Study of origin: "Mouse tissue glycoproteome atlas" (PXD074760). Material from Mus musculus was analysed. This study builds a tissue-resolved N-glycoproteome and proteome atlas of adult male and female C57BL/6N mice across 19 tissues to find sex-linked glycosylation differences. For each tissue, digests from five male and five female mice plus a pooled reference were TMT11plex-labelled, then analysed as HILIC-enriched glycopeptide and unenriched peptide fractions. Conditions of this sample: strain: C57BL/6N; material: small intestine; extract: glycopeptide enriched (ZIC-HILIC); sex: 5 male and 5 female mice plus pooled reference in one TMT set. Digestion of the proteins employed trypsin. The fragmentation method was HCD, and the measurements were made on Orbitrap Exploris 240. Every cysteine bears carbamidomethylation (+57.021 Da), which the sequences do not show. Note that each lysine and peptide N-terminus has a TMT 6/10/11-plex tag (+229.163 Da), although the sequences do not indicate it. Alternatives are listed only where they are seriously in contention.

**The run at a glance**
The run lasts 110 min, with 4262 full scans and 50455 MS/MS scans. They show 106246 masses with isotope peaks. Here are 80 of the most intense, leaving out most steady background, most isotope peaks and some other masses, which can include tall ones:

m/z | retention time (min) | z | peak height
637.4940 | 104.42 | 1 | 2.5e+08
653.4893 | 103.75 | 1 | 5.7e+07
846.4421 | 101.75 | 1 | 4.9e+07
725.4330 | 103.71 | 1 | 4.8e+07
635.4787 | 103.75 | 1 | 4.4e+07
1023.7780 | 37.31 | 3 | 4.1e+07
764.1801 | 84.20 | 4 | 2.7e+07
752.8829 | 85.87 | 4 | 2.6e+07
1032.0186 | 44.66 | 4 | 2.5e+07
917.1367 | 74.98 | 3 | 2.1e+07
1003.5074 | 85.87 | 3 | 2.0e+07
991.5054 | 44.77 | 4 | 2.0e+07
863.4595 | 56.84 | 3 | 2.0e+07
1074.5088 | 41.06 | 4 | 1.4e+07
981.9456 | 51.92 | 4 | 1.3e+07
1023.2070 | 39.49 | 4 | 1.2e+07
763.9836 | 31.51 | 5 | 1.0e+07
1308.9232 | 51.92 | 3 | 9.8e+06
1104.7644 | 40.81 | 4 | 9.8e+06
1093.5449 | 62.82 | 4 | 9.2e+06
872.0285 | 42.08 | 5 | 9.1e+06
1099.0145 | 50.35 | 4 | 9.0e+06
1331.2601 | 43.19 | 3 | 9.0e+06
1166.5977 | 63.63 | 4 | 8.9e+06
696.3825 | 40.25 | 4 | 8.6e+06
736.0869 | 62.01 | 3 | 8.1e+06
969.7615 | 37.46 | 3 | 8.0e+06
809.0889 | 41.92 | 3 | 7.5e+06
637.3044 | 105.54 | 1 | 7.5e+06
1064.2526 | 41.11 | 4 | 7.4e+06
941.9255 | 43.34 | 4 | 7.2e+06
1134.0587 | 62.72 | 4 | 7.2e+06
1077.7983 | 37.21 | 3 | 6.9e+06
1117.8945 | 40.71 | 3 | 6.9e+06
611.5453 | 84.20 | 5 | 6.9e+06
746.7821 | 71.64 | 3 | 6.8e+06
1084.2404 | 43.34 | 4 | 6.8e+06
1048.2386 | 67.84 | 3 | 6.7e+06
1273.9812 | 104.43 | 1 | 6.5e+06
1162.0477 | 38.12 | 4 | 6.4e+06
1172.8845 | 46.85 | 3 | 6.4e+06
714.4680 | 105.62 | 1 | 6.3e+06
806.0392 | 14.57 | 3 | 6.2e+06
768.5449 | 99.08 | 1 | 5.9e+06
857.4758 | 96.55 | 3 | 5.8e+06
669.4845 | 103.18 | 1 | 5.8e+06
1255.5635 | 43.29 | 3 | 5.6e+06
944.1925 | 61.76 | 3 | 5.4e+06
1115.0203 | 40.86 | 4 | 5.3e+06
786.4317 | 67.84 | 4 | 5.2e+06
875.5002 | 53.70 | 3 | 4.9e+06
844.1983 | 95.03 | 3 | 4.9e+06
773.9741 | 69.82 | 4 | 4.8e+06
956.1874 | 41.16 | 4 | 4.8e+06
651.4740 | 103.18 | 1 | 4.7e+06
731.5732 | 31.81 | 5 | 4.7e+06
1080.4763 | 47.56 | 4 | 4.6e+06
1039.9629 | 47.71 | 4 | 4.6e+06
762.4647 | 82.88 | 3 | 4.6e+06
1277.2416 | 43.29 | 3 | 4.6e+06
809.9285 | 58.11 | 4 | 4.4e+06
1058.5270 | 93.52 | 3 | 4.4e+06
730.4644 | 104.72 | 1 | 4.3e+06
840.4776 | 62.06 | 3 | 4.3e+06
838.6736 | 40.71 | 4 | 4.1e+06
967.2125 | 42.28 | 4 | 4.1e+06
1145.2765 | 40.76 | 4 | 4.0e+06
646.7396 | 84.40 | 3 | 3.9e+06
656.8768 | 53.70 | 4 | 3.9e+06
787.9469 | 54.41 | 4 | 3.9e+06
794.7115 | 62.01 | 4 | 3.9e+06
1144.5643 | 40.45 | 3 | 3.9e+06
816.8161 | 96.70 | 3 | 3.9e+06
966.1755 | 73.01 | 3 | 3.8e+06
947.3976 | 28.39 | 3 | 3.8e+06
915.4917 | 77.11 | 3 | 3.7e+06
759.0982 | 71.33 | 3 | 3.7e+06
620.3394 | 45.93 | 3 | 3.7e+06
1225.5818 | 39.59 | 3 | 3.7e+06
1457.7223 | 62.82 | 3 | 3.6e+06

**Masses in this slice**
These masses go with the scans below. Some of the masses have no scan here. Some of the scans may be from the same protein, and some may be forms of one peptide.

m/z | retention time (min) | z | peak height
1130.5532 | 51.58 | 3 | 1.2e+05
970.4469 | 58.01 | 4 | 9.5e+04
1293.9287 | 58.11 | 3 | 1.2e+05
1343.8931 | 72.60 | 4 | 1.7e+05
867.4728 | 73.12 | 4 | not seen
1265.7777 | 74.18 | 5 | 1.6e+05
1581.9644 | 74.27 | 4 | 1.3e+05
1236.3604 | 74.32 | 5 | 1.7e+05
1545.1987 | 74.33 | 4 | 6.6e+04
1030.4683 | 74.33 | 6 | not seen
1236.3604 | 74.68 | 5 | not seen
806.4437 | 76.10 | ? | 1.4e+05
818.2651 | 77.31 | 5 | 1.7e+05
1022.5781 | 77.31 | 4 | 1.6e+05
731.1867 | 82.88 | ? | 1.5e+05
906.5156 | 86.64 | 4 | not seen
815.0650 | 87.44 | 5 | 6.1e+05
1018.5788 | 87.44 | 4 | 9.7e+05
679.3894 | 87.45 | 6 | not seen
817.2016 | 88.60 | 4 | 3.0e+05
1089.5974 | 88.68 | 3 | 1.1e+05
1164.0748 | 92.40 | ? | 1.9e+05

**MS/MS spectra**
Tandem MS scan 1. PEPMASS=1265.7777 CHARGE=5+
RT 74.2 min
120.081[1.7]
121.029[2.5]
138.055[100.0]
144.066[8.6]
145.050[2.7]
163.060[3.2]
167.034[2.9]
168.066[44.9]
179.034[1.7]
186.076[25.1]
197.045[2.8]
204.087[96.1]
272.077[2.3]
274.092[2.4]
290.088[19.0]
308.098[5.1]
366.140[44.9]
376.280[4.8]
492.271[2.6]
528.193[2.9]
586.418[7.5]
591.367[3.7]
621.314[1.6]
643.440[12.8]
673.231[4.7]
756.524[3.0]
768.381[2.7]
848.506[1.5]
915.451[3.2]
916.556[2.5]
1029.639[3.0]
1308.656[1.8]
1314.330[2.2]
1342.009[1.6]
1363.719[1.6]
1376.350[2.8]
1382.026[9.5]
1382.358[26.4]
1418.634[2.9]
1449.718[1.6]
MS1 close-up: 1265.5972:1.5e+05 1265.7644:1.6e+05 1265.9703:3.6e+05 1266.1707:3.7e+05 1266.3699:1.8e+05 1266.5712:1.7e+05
Matched peaks: y1+ (376.280), y3+ (586.418), y4+ (643.440), y5+ (756.524), y6+ (916.556), y7+ (1029.639), b2+ (492.271), b3+ (621.314), b4+ (768.381), b5+ (915.451), b10+ (1418.634), ox HexNAc fragment (138.055), ox HexNAc fragment (144.066), ox HexNAc-2H2O (168.066), ox HexNAc-H2O (186.076), ox HexNAc (204.087), ox NeuAc-H2O (274.092), ox HexHexNAc (366.140), ox Hex2HexNAc (528.193), Y0+++ (1314.330), Y1+++ (1382.026), Y2+++ (1449.718), immonium F (120.081), Y1+++ isotope (1382.358)
Top hit: FDEFFSQGCAPGYEKNSTLCDLCIGPLK, glycosylated (about 2384 Da of glycan, composition uncertain)
Certainty: probable, 90%
Other candidates: none found

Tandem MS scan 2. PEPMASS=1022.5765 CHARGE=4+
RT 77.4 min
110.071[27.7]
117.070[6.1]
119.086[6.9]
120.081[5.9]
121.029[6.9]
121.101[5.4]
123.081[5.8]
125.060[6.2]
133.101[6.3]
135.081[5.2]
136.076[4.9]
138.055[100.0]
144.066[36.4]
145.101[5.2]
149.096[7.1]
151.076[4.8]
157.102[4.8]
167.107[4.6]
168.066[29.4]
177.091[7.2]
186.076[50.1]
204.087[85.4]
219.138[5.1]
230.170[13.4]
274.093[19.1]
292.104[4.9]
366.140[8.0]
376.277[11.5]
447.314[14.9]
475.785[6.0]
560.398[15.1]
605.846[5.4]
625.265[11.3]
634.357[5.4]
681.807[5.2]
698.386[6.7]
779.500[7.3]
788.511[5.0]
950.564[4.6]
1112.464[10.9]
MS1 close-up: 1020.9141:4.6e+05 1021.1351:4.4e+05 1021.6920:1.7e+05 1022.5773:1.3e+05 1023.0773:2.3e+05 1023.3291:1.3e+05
Matched peaks: y1+ (376.277), y2+ (447.314), y3+ (560.398), y5+ (788.511), b5+ (779.500), b8+ (950.564), b8++ (475.785), b10++ (605.846), b11++ (634.357), b13++ (698.386), immonium H (110.071), cleaved tag (230.170)
Top hit: HVTVIGGGLM[Oxidation]GAGIAQVAAATGHTVVLVDQTEDILAK
Certainty: probable, 90%
Other candidates: none found

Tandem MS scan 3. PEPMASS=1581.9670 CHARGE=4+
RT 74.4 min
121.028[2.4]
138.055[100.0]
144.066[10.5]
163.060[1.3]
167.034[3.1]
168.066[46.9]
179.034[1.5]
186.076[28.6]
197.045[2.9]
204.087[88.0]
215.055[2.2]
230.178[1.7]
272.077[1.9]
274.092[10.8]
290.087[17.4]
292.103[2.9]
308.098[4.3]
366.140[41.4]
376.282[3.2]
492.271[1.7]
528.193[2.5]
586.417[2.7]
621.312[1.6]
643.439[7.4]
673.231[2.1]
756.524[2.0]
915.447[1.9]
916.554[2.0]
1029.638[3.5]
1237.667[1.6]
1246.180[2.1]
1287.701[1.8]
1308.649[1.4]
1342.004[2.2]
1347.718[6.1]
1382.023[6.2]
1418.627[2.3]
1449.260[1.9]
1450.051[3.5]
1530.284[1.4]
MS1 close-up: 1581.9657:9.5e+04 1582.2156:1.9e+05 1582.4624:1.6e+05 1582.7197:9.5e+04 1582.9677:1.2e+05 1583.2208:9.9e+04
Matched peaks: nothing assigned
Top hit: unassigned

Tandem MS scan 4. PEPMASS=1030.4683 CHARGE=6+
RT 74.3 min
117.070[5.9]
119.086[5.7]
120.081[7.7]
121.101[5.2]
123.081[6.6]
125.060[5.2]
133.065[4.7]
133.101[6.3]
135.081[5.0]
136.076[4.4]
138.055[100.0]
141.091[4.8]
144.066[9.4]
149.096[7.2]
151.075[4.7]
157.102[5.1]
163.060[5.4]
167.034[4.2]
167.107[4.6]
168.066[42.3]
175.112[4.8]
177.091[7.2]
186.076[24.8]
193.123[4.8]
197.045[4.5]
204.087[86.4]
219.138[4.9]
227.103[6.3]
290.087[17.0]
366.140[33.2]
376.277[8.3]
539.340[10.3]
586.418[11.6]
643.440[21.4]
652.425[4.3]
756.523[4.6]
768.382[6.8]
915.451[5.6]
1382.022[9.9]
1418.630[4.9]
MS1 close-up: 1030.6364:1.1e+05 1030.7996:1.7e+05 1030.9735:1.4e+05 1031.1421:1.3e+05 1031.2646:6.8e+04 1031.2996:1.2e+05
Matched peaks: nothing assigned
Top hit: no confident match

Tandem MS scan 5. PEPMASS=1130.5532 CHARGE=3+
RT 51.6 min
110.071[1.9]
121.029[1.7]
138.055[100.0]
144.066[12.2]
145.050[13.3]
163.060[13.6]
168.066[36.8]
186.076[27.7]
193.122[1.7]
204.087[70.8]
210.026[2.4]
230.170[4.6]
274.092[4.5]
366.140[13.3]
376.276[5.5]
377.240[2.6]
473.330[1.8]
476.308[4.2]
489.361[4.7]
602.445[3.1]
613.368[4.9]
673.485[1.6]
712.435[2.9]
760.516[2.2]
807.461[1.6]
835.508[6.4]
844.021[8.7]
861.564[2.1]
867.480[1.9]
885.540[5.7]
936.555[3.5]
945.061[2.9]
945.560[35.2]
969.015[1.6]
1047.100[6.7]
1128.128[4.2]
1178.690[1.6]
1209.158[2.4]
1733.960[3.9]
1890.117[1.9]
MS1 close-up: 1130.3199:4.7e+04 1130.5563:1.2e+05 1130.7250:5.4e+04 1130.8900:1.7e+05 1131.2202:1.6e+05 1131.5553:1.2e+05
Matched peaks: y1+ (376.276), y2+ (489.361), y3+ (602.445), y4+ (673.485), y5+ (760.516), y6+ (861.564), b1+ (377.240), b2+ (476.308), b3+ (613.368), b4+ (712.435), ox HexNAc fragment (138.055), ox HexNAc fragment (144.066), ox HexNAc-2H2O (168.066), ox HexNAc-H2O (186.076), ox HexNAc (204.087), ox HexHexNAc (366.140), Y0++ (844.021), Y1++ (945.560), Y2++ (1047.100), Y3++ (1128.128), Y4++ (1209.158), Y1+ (1890.117), immonium H (110.071), cleaved tag (230.170)
Top hit: FVHVNTSAILK plus an N-glycan near 1703 Da; its composition is open
Certainty: probable, 90%
Other candidates: none found

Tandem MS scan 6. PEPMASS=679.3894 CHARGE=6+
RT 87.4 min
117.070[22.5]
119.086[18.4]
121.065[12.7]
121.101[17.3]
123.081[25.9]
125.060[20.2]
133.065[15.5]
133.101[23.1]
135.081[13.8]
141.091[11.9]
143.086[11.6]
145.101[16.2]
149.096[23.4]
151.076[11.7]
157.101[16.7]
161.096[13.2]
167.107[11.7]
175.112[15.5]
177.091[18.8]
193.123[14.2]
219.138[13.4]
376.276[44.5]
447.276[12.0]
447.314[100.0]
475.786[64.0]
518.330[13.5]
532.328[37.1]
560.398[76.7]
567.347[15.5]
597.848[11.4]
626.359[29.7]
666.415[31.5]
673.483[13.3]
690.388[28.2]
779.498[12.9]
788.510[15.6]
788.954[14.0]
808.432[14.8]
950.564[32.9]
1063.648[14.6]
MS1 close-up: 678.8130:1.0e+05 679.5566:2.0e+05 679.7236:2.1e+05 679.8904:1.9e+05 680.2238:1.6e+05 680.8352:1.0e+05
Against scan 2, the neutral mass is about 15.98 Da lighter. Recurring here: scan 2's b5+, b8+, b8++, y1+, y2+, y3+ and y5+. Moved by the same mass, divided by the ion's charge: scan 2's b10++ to 597.848, b11++ to 626.359, b13++ to 690.388.
Matched peaks: y1+ (376.276), y2+ (447.314), y3+ (560.398), y4+ (673.483), y5+ (788.510), b3+ (567.347), b4+ (666.415), b5+ (779.498), b7++ (447.276), b8+ (950.564), b8++ (475.786), b9+ (1063.648), b9++ (532.328), b10++ (597.848), b11++ (626.359), b13++ (690.388)
Top hit: HVTVIGGGLMGAGIAQVAAATGHTVVLVDQTEDILAK
Certainty: probable, 90%
Other candidates: none found

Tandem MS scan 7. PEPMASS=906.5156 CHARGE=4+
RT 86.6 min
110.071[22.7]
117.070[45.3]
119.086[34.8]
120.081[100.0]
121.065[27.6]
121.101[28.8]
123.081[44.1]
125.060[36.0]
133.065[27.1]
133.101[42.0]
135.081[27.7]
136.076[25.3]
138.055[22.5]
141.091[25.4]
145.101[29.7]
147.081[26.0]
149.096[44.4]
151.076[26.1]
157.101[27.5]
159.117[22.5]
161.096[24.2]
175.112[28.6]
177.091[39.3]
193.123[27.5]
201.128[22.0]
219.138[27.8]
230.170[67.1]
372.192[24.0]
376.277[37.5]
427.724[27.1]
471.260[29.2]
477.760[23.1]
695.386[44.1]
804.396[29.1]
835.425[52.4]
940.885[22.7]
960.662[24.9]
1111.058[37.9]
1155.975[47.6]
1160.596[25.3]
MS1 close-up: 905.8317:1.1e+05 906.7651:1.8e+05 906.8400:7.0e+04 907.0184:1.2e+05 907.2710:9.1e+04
Matched peaks: y1+ (376.277), y4+ (960.662), b5+ (804.396), b8++ (695.386), b15++ (1111.058), b16++ (1160.596), immonium F (120.081), immonium Y (136.076), cleaved tag (230.170)
Top hit: TTEQDLKDYFSTFGEVLMVQVKK
Certainty: probable, 90%
Other candidates: none found

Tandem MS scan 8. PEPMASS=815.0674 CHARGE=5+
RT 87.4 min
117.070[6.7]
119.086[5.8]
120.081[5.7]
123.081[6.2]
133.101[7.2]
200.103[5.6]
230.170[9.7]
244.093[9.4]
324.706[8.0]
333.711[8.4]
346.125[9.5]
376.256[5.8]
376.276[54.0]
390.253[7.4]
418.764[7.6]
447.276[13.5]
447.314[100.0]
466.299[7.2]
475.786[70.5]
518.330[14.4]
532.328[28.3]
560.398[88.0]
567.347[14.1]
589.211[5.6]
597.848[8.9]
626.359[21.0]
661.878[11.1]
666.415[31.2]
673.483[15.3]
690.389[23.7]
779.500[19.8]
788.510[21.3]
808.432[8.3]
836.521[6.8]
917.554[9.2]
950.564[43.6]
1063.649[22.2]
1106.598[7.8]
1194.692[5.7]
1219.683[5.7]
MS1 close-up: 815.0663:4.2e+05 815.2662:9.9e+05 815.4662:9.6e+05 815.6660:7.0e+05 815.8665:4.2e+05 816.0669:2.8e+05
Same neutral mass as scan 6, at another charge and at about the same time. The peaks in common include that scan's b10++, b11++, b13++, y1+, y2+, y3+, y4+ and y5+.
Matched peaks: y1+ (376.276), y2+ (447.314), y3+ (560.398), y4+ (673.483), y5+ (788.510), y6+ (917.554), b2+ (466.299), b3+ (567.347), b4+ (666.415), b4++ (333.711), b5+ (779.500), b5++ (390.253), b6+ (836.521), b6++ (418.764), b7++ (447.276), b8+ (950.564), b8++ (475.786), b9+ (1063.649), b9++ (532.328), b10+ (1194.692), b10++ (597.848), b11++ (626.359), b12++ (661.878), b13++ (690.389), b4-H2O++ (324.706), int(AQ) (200.103), int(DQ) (244.093), int(TED) (346.125), cleaved tag (230.170)
Top hit: HVTVIGGGLMGAGIAQVAAATGHTVVLVDQTEDILAK
Certainty: secure, 99%
Other candidates: none found

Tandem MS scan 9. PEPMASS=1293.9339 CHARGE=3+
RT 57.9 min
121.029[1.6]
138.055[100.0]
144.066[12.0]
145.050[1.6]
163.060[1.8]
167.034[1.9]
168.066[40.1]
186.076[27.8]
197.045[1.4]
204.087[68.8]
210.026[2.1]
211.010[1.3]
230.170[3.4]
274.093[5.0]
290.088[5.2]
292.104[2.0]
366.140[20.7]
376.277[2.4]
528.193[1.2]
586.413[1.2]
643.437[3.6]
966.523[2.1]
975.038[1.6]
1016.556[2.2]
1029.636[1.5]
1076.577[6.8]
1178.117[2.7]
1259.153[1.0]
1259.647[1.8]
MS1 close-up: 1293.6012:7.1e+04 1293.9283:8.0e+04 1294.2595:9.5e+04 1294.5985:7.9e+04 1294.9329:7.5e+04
Matched peaks: y1+ (376.277), y3+ (586.413), y4+ (643.437), y7+ (1029.636), ox HexNAc fragment (138.055), ox HexNAc fragment (144.066), ox HexNAc-2H2O (168.066), ox HexNAc-H2O (186.076), ox HexNAc (204.087), ox HexHexNAc (366.140), ox Hex2HexNAc (528.193), Y0++ (975.038), Y1++ (1076.577), Y2++ (1178.117), Y3++ (1259.153), cleaved tag (230.170), Y3++ isotope (1259.647)
Top hit: NSTLCDLCIGPLK plus an N-glycan near 1931 Da; its composition is open
Certainty: probable, 90%
Other candidates: none found

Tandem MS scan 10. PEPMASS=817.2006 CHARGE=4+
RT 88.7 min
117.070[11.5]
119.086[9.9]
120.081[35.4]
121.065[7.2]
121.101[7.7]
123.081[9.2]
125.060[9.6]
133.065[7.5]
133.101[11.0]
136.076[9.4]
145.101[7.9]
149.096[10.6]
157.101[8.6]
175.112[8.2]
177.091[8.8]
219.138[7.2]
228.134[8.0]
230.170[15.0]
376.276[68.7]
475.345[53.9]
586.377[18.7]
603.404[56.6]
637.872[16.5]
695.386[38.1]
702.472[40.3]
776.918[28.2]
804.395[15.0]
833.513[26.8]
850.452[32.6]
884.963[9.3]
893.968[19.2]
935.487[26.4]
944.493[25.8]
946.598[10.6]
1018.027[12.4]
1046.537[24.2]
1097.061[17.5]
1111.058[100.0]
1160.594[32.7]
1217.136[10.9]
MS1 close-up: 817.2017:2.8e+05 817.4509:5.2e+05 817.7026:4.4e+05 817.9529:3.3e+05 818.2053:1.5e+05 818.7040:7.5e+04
Relative to scan 7, this peptide measures about 357.26 Da lighter. Shared peaks include that scan's b5+, b8++, b15++, b16++ and y1+. Moved by the same mass: that scan's y4+ to 603.404 (y3+ here).
Matched peaks: y1+ (376.276), y2+ (475.345), y3+ (603.404), y4+ (702.472), y5+ (833.513), y6+ (946.598), b5+ (804.395), b7++ (637.872), b8++ (695.386), b9++ (776.918), b10++ (850.452), b11++ (893.968), b12++ (944.493), b13++ (1018.027), b14++ (1046.537), b15++ (1111.058), b16++ (1160.594), b17++ (1217.136), y3-NH3+ (586.377), b11-H2O++ (884.963), b12-H2O++ (935.487), int(VQ) (228.134), immonium F (120.081), immonium Y (136.076), cleaved tag (230.170)
Top hit: TTEQDLKDYFSTFGEVLMVQVK
Certainty: secure, 99%
Other candidates: none found

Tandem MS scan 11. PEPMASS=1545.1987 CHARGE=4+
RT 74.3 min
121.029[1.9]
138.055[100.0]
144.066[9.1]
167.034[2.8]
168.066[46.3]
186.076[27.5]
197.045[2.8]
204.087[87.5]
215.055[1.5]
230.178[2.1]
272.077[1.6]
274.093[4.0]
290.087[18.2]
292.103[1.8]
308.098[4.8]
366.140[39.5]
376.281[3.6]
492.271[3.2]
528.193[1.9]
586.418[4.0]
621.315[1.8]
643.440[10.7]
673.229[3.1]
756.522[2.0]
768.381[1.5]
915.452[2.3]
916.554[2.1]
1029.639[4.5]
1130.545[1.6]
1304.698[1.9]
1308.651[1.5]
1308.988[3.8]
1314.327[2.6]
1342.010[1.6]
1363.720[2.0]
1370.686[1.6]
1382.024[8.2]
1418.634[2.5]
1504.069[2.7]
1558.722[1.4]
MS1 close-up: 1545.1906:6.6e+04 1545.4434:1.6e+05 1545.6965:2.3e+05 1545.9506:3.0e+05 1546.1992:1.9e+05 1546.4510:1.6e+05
Matched peaks: y1+ (376.281), y3+ (586.418), y4+ (643.440), y5+ (756.522), y6+ (916.554), y7+ (1029.639), y9+ (1304.698), b2+ (492.271), b3+ (621.315), b4+ (768.381), b5+ (915.452), b7+ (1130.545), b10+ (1418.634), ox HexNAc fragment (138.055), ox HexNAc fragment (144.066), ox HexNAc-2H2O (168.066), ox HexNAc-H2O (186.076), ox HexNAc (204.087), ox NeuGc-H2O (290.087), ox NeuGc (308.098), ox HexHexNAc (366.140), ox Hex2HexNAc (528.193), Y0+++ (1314.327), Y1+++ (1382.024)
Top hit: FDEFFSQGCAPGYEKNSTLCDLCIGPLK with an N-glycan of about 2237 Da, composition not settled
Certainty: probable, 90%
Other candidates: none found

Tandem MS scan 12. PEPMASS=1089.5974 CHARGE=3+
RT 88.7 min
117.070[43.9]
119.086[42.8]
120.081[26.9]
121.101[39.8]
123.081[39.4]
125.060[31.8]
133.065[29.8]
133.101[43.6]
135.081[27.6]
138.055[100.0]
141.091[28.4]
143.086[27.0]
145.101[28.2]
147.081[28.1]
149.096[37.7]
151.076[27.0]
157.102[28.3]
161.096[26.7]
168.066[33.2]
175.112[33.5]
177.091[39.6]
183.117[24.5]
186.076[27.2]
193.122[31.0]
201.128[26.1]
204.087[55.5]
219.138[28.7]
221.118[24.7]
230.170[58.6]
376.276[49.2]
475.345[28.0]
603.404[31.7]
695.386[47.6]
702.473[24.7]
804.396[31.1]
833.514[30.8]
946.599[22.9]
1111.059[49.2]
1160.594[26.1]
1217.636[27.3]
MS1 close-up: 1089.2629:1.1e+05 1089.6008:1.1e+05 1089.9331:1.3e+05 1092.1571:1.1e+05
Matched peaks: y1+ (376.276), y2+ (475.345), y3+ (603.404), y4+ (702.473), y5+ (833.514), y6+ (946.599), b5+ (804.396), b8++ (695.386), b15++ (1111.059), b16++ (1160.594), immonium F (120.081), cleaved tag (230.170)
Top hit: TTEQDLKDYFSTFGEVLMVQVK as its M+1 isotope
Certainty: probable, 90%
Other candidates: none found

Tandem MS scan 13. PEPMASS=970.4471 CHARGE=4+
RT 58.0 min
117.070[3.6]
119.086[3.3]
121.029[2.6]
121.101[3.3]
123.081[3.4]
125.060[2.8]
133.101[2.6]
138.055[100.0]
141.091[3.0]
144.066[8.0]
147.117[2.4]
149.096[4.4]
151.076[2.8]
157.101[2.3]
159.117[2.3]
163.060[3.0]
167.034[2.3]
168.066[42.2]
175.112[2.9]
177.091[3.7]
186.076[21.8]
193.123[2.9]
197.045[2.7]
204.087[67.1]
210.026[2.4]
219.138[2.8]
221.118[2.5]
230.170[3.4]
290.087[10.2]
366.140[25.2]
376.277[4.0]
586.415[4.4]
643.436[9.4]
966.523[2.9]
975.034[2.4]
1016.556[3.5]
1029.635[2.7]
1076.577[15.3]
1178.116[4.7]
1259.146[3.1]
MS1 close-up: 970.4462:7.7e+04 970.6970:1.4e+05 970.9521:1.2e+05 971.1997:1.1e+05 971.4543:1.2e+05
Matched peaks: y1+ (376.277), y3+ (586.415), y4+ (643.436), y7+ (1029.635), ox HexNAc fragment (138.055), ox HexNAc fragment (144.066), ox HexNAc-2H2O (168.066), ox HexNAc-H2O (186.076), ox HexNAc (204.087), ox NeuGc-H2O (290.087), ox HexHexNAc (366.140), Y0++ (975.034), Y1++ (1076.577), Y2++ (1178.116), Y3++ (1259.146), cleaved tag (230.170)
Top hit: NSTLCDLCIGPLK, glycosylated (about 1930 Da of glycan, composition uncertain)
Certainty: probable, 90%
Other candidates: none found

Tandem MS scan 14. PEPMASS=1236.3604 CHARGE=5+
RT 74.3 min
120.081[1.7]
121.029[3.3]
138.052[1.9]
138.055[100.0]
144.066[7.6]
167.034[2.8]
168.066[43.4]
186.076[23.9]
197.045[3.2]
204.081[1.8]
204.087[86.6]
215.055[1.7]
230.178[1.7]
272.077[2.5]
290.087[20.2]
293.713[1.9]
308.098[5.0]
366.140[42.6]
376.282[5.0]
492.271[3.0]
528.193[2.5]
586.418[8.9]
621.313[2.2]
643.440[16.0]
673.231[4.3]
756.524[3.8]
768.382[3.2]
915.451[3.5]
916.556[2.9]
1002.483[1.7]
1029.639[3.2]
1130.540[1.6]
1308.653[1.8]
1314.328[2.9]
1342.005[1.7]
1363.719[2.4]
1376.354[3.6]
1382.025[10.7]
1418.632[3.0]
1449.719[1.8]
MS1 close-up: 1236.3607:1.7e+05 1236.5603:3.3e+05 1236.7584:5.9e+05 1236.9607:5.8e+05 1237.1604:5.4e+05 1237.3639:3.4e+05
Matched peaks: y1+ (376.282), y3+ (586.418), y3++ (293.713), y4+ (643.440), y5+ (756.524), y6+ (916.556), y7+ (1029.639), b2+ (492.271), b3+ (621.313), b4+ (768.382), b5+ (915.451), b6+ (1002.483), b7+ (1130.540), b10+ (1418.632), ox HexNAc fragment (138.055), ox HexNAc fragment (144.066), ox HexNAc-2H2O (168.066), ox HexNAc-H2O (186.076), ox HexNAc (204.087), ox NeuGc-H2O (290.087), ox NeuGc (308.098), ox HexHexNAc (366.140), ox Hex2HexNAc (528.193), Y0+++ (1314.328), Y1+++ (1382.025), Y2+++ (1449.719), immonium F (120.081)
Top hit: FDEFFSQGCAPGYEKNSTLCDLCIGPLK plus an N-glycan near 2237 Da; its composition is open
Certainty: probable, 90%
Other candidates: none found

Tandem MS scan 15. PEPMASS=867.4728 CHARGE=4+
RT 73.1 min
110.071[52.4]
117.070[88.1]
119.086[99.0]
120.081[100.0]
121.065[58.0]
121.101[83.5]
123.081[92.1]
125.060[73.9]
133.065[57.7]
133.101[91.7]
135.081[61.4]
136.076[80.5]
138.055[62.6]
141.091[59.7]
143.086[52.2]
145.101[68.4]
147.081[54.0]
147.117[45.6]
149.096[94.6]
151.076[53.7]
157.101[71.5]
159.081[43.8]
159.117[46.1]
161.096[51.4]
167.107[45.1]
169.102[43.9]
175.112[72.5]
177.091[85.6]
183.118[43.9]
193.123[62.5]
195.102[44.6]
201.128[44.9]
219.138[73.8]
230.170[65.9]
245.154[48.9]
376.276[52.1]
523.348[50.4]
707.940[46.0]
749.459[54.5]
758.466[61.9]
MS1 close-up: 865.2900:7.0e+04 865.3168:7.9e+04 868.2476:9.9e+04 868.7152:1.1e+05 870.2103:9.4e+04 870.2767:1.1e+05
Matched peaks: y1+ (376.276), y2+ (523.348), b9++ (707.940), b10++ (758.466), b10-H2O++ (749.459), immonium F (120.081), cleaved tag (230.170)
Top hit: VKAVLTSQETLFGGSDCTGNFCLFK
Certainty: uncertain, 60%
Other candidates: none found

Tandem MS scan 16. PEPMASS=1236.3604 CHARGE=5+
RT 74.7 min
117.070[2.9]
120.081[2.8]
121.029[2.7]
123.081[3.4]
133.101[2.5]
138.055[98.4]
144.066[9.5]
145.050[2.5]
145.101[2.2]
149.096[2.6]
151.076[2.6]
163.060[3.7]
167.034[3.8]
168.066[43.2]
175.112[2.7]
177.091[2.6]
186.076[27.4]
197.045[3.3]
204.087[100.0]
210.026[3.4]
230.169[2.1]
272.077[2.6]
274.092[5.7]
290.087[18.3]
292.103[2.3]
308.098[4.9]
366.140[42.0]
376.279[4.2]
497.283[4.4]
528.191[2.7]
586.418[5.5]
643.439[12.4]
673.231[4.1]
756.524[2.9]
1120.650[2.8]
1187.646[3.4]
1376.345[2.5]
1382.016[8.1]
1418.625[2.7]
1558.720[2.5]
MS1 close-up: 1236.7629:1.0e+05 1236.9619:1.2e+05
Matched peaks: nothing assigned
Top hit: unidentified

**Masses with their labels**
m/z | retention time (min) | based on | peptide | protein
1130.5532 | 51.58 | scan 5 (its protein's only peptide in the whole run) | FVHVNTSAILK, glycosylated (about 1703 Da of glycan, composition uncertain) | Pomt1 (rests on one peptide)
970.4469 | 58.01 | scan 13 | NSTLCDLCIGPLK, glycosylated (about 1930 Da of glycan, composition uncertain) | Tf
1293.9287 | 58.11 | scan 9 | NSTLCDLCIGPLK plus an N-glycan near 1931 Da; its composition is open | Tf
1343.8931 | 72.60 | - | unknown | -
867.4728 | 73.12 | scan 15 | VKAVLTSQETLFGGSDCTGNFCLFK (uncertain) | Tf, if the peptide is right
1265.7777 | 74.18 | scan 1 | FDEFFSQGCAPGYEKNSTLCDLCIGPLK carrying about 2384 Da of N-glycan of unsettled composition | Tf
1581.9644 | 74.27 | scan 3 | unknown | -
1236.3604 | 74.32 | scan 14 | FDEFFSQGCAPGYEKNSTLCDLCIGPLK plus an N-glycan near 2237 Da; its composition is open | Tf
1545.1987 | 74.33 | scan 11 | FDEFFSQGCAPGYEKNSTLCDLCIGPLK with an N-glycan of about 2237 Da, composition not settled | Tf
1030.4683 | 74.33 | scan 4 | unknown | -
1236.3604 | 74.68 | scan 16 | unknown | -
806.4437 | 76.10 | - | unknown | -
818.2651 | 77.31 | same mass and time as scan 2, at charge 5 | HVTVIGGGLM[Oxidation]GAGIAQVAAATGHTVVLVDQTEDILAK | Hadh
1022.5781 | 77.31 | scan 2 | HVTVIGGGLM[Oxidation]GAGIAQVAAATGHTVVLVDQTEDILAK | Hadh
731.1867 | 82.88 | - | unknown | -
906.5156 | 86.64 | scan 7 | TTEQDLKDYFSTFGEVLMVQVKK | Tardbp
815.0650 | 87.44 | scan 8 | HVTVIGGGLMGAGIAQVAAATGHTVVLVDQTEDILAK | Hadh
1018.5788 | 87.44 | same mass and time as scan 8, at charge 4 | HVTVIGGGLMGAGIAQVAAATGHTVVLVDQTEDILAK | Hadh
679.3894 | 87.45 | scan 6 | HVTVIGGGLMGAGIAQVAAATGHTVVLVDQTEDILAK | Hadh
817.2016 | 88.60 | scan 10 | TTEQDLKDYFSTFGEVLMVQVK | Tardbp
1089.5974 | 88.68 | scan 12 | TTEQDLKDYFSTFGEVLMVQVK as its M+1 isotope | Tardbp
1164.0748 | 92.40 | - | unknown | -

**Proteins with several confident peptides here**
- Scans 1, 9, 11, 13 and 14: 2 peptides of Serotransferrin (Tf, Q921I1). These scans cover residues 498-525 of its 697 residues. Scan 15 may belong here too.
- Scans 7, 10 and 12: 2 peptides of TAR DNA-binding protein 43 (Tardbp, Q921F2). These scans cover residues 115-137 of its 414 residues.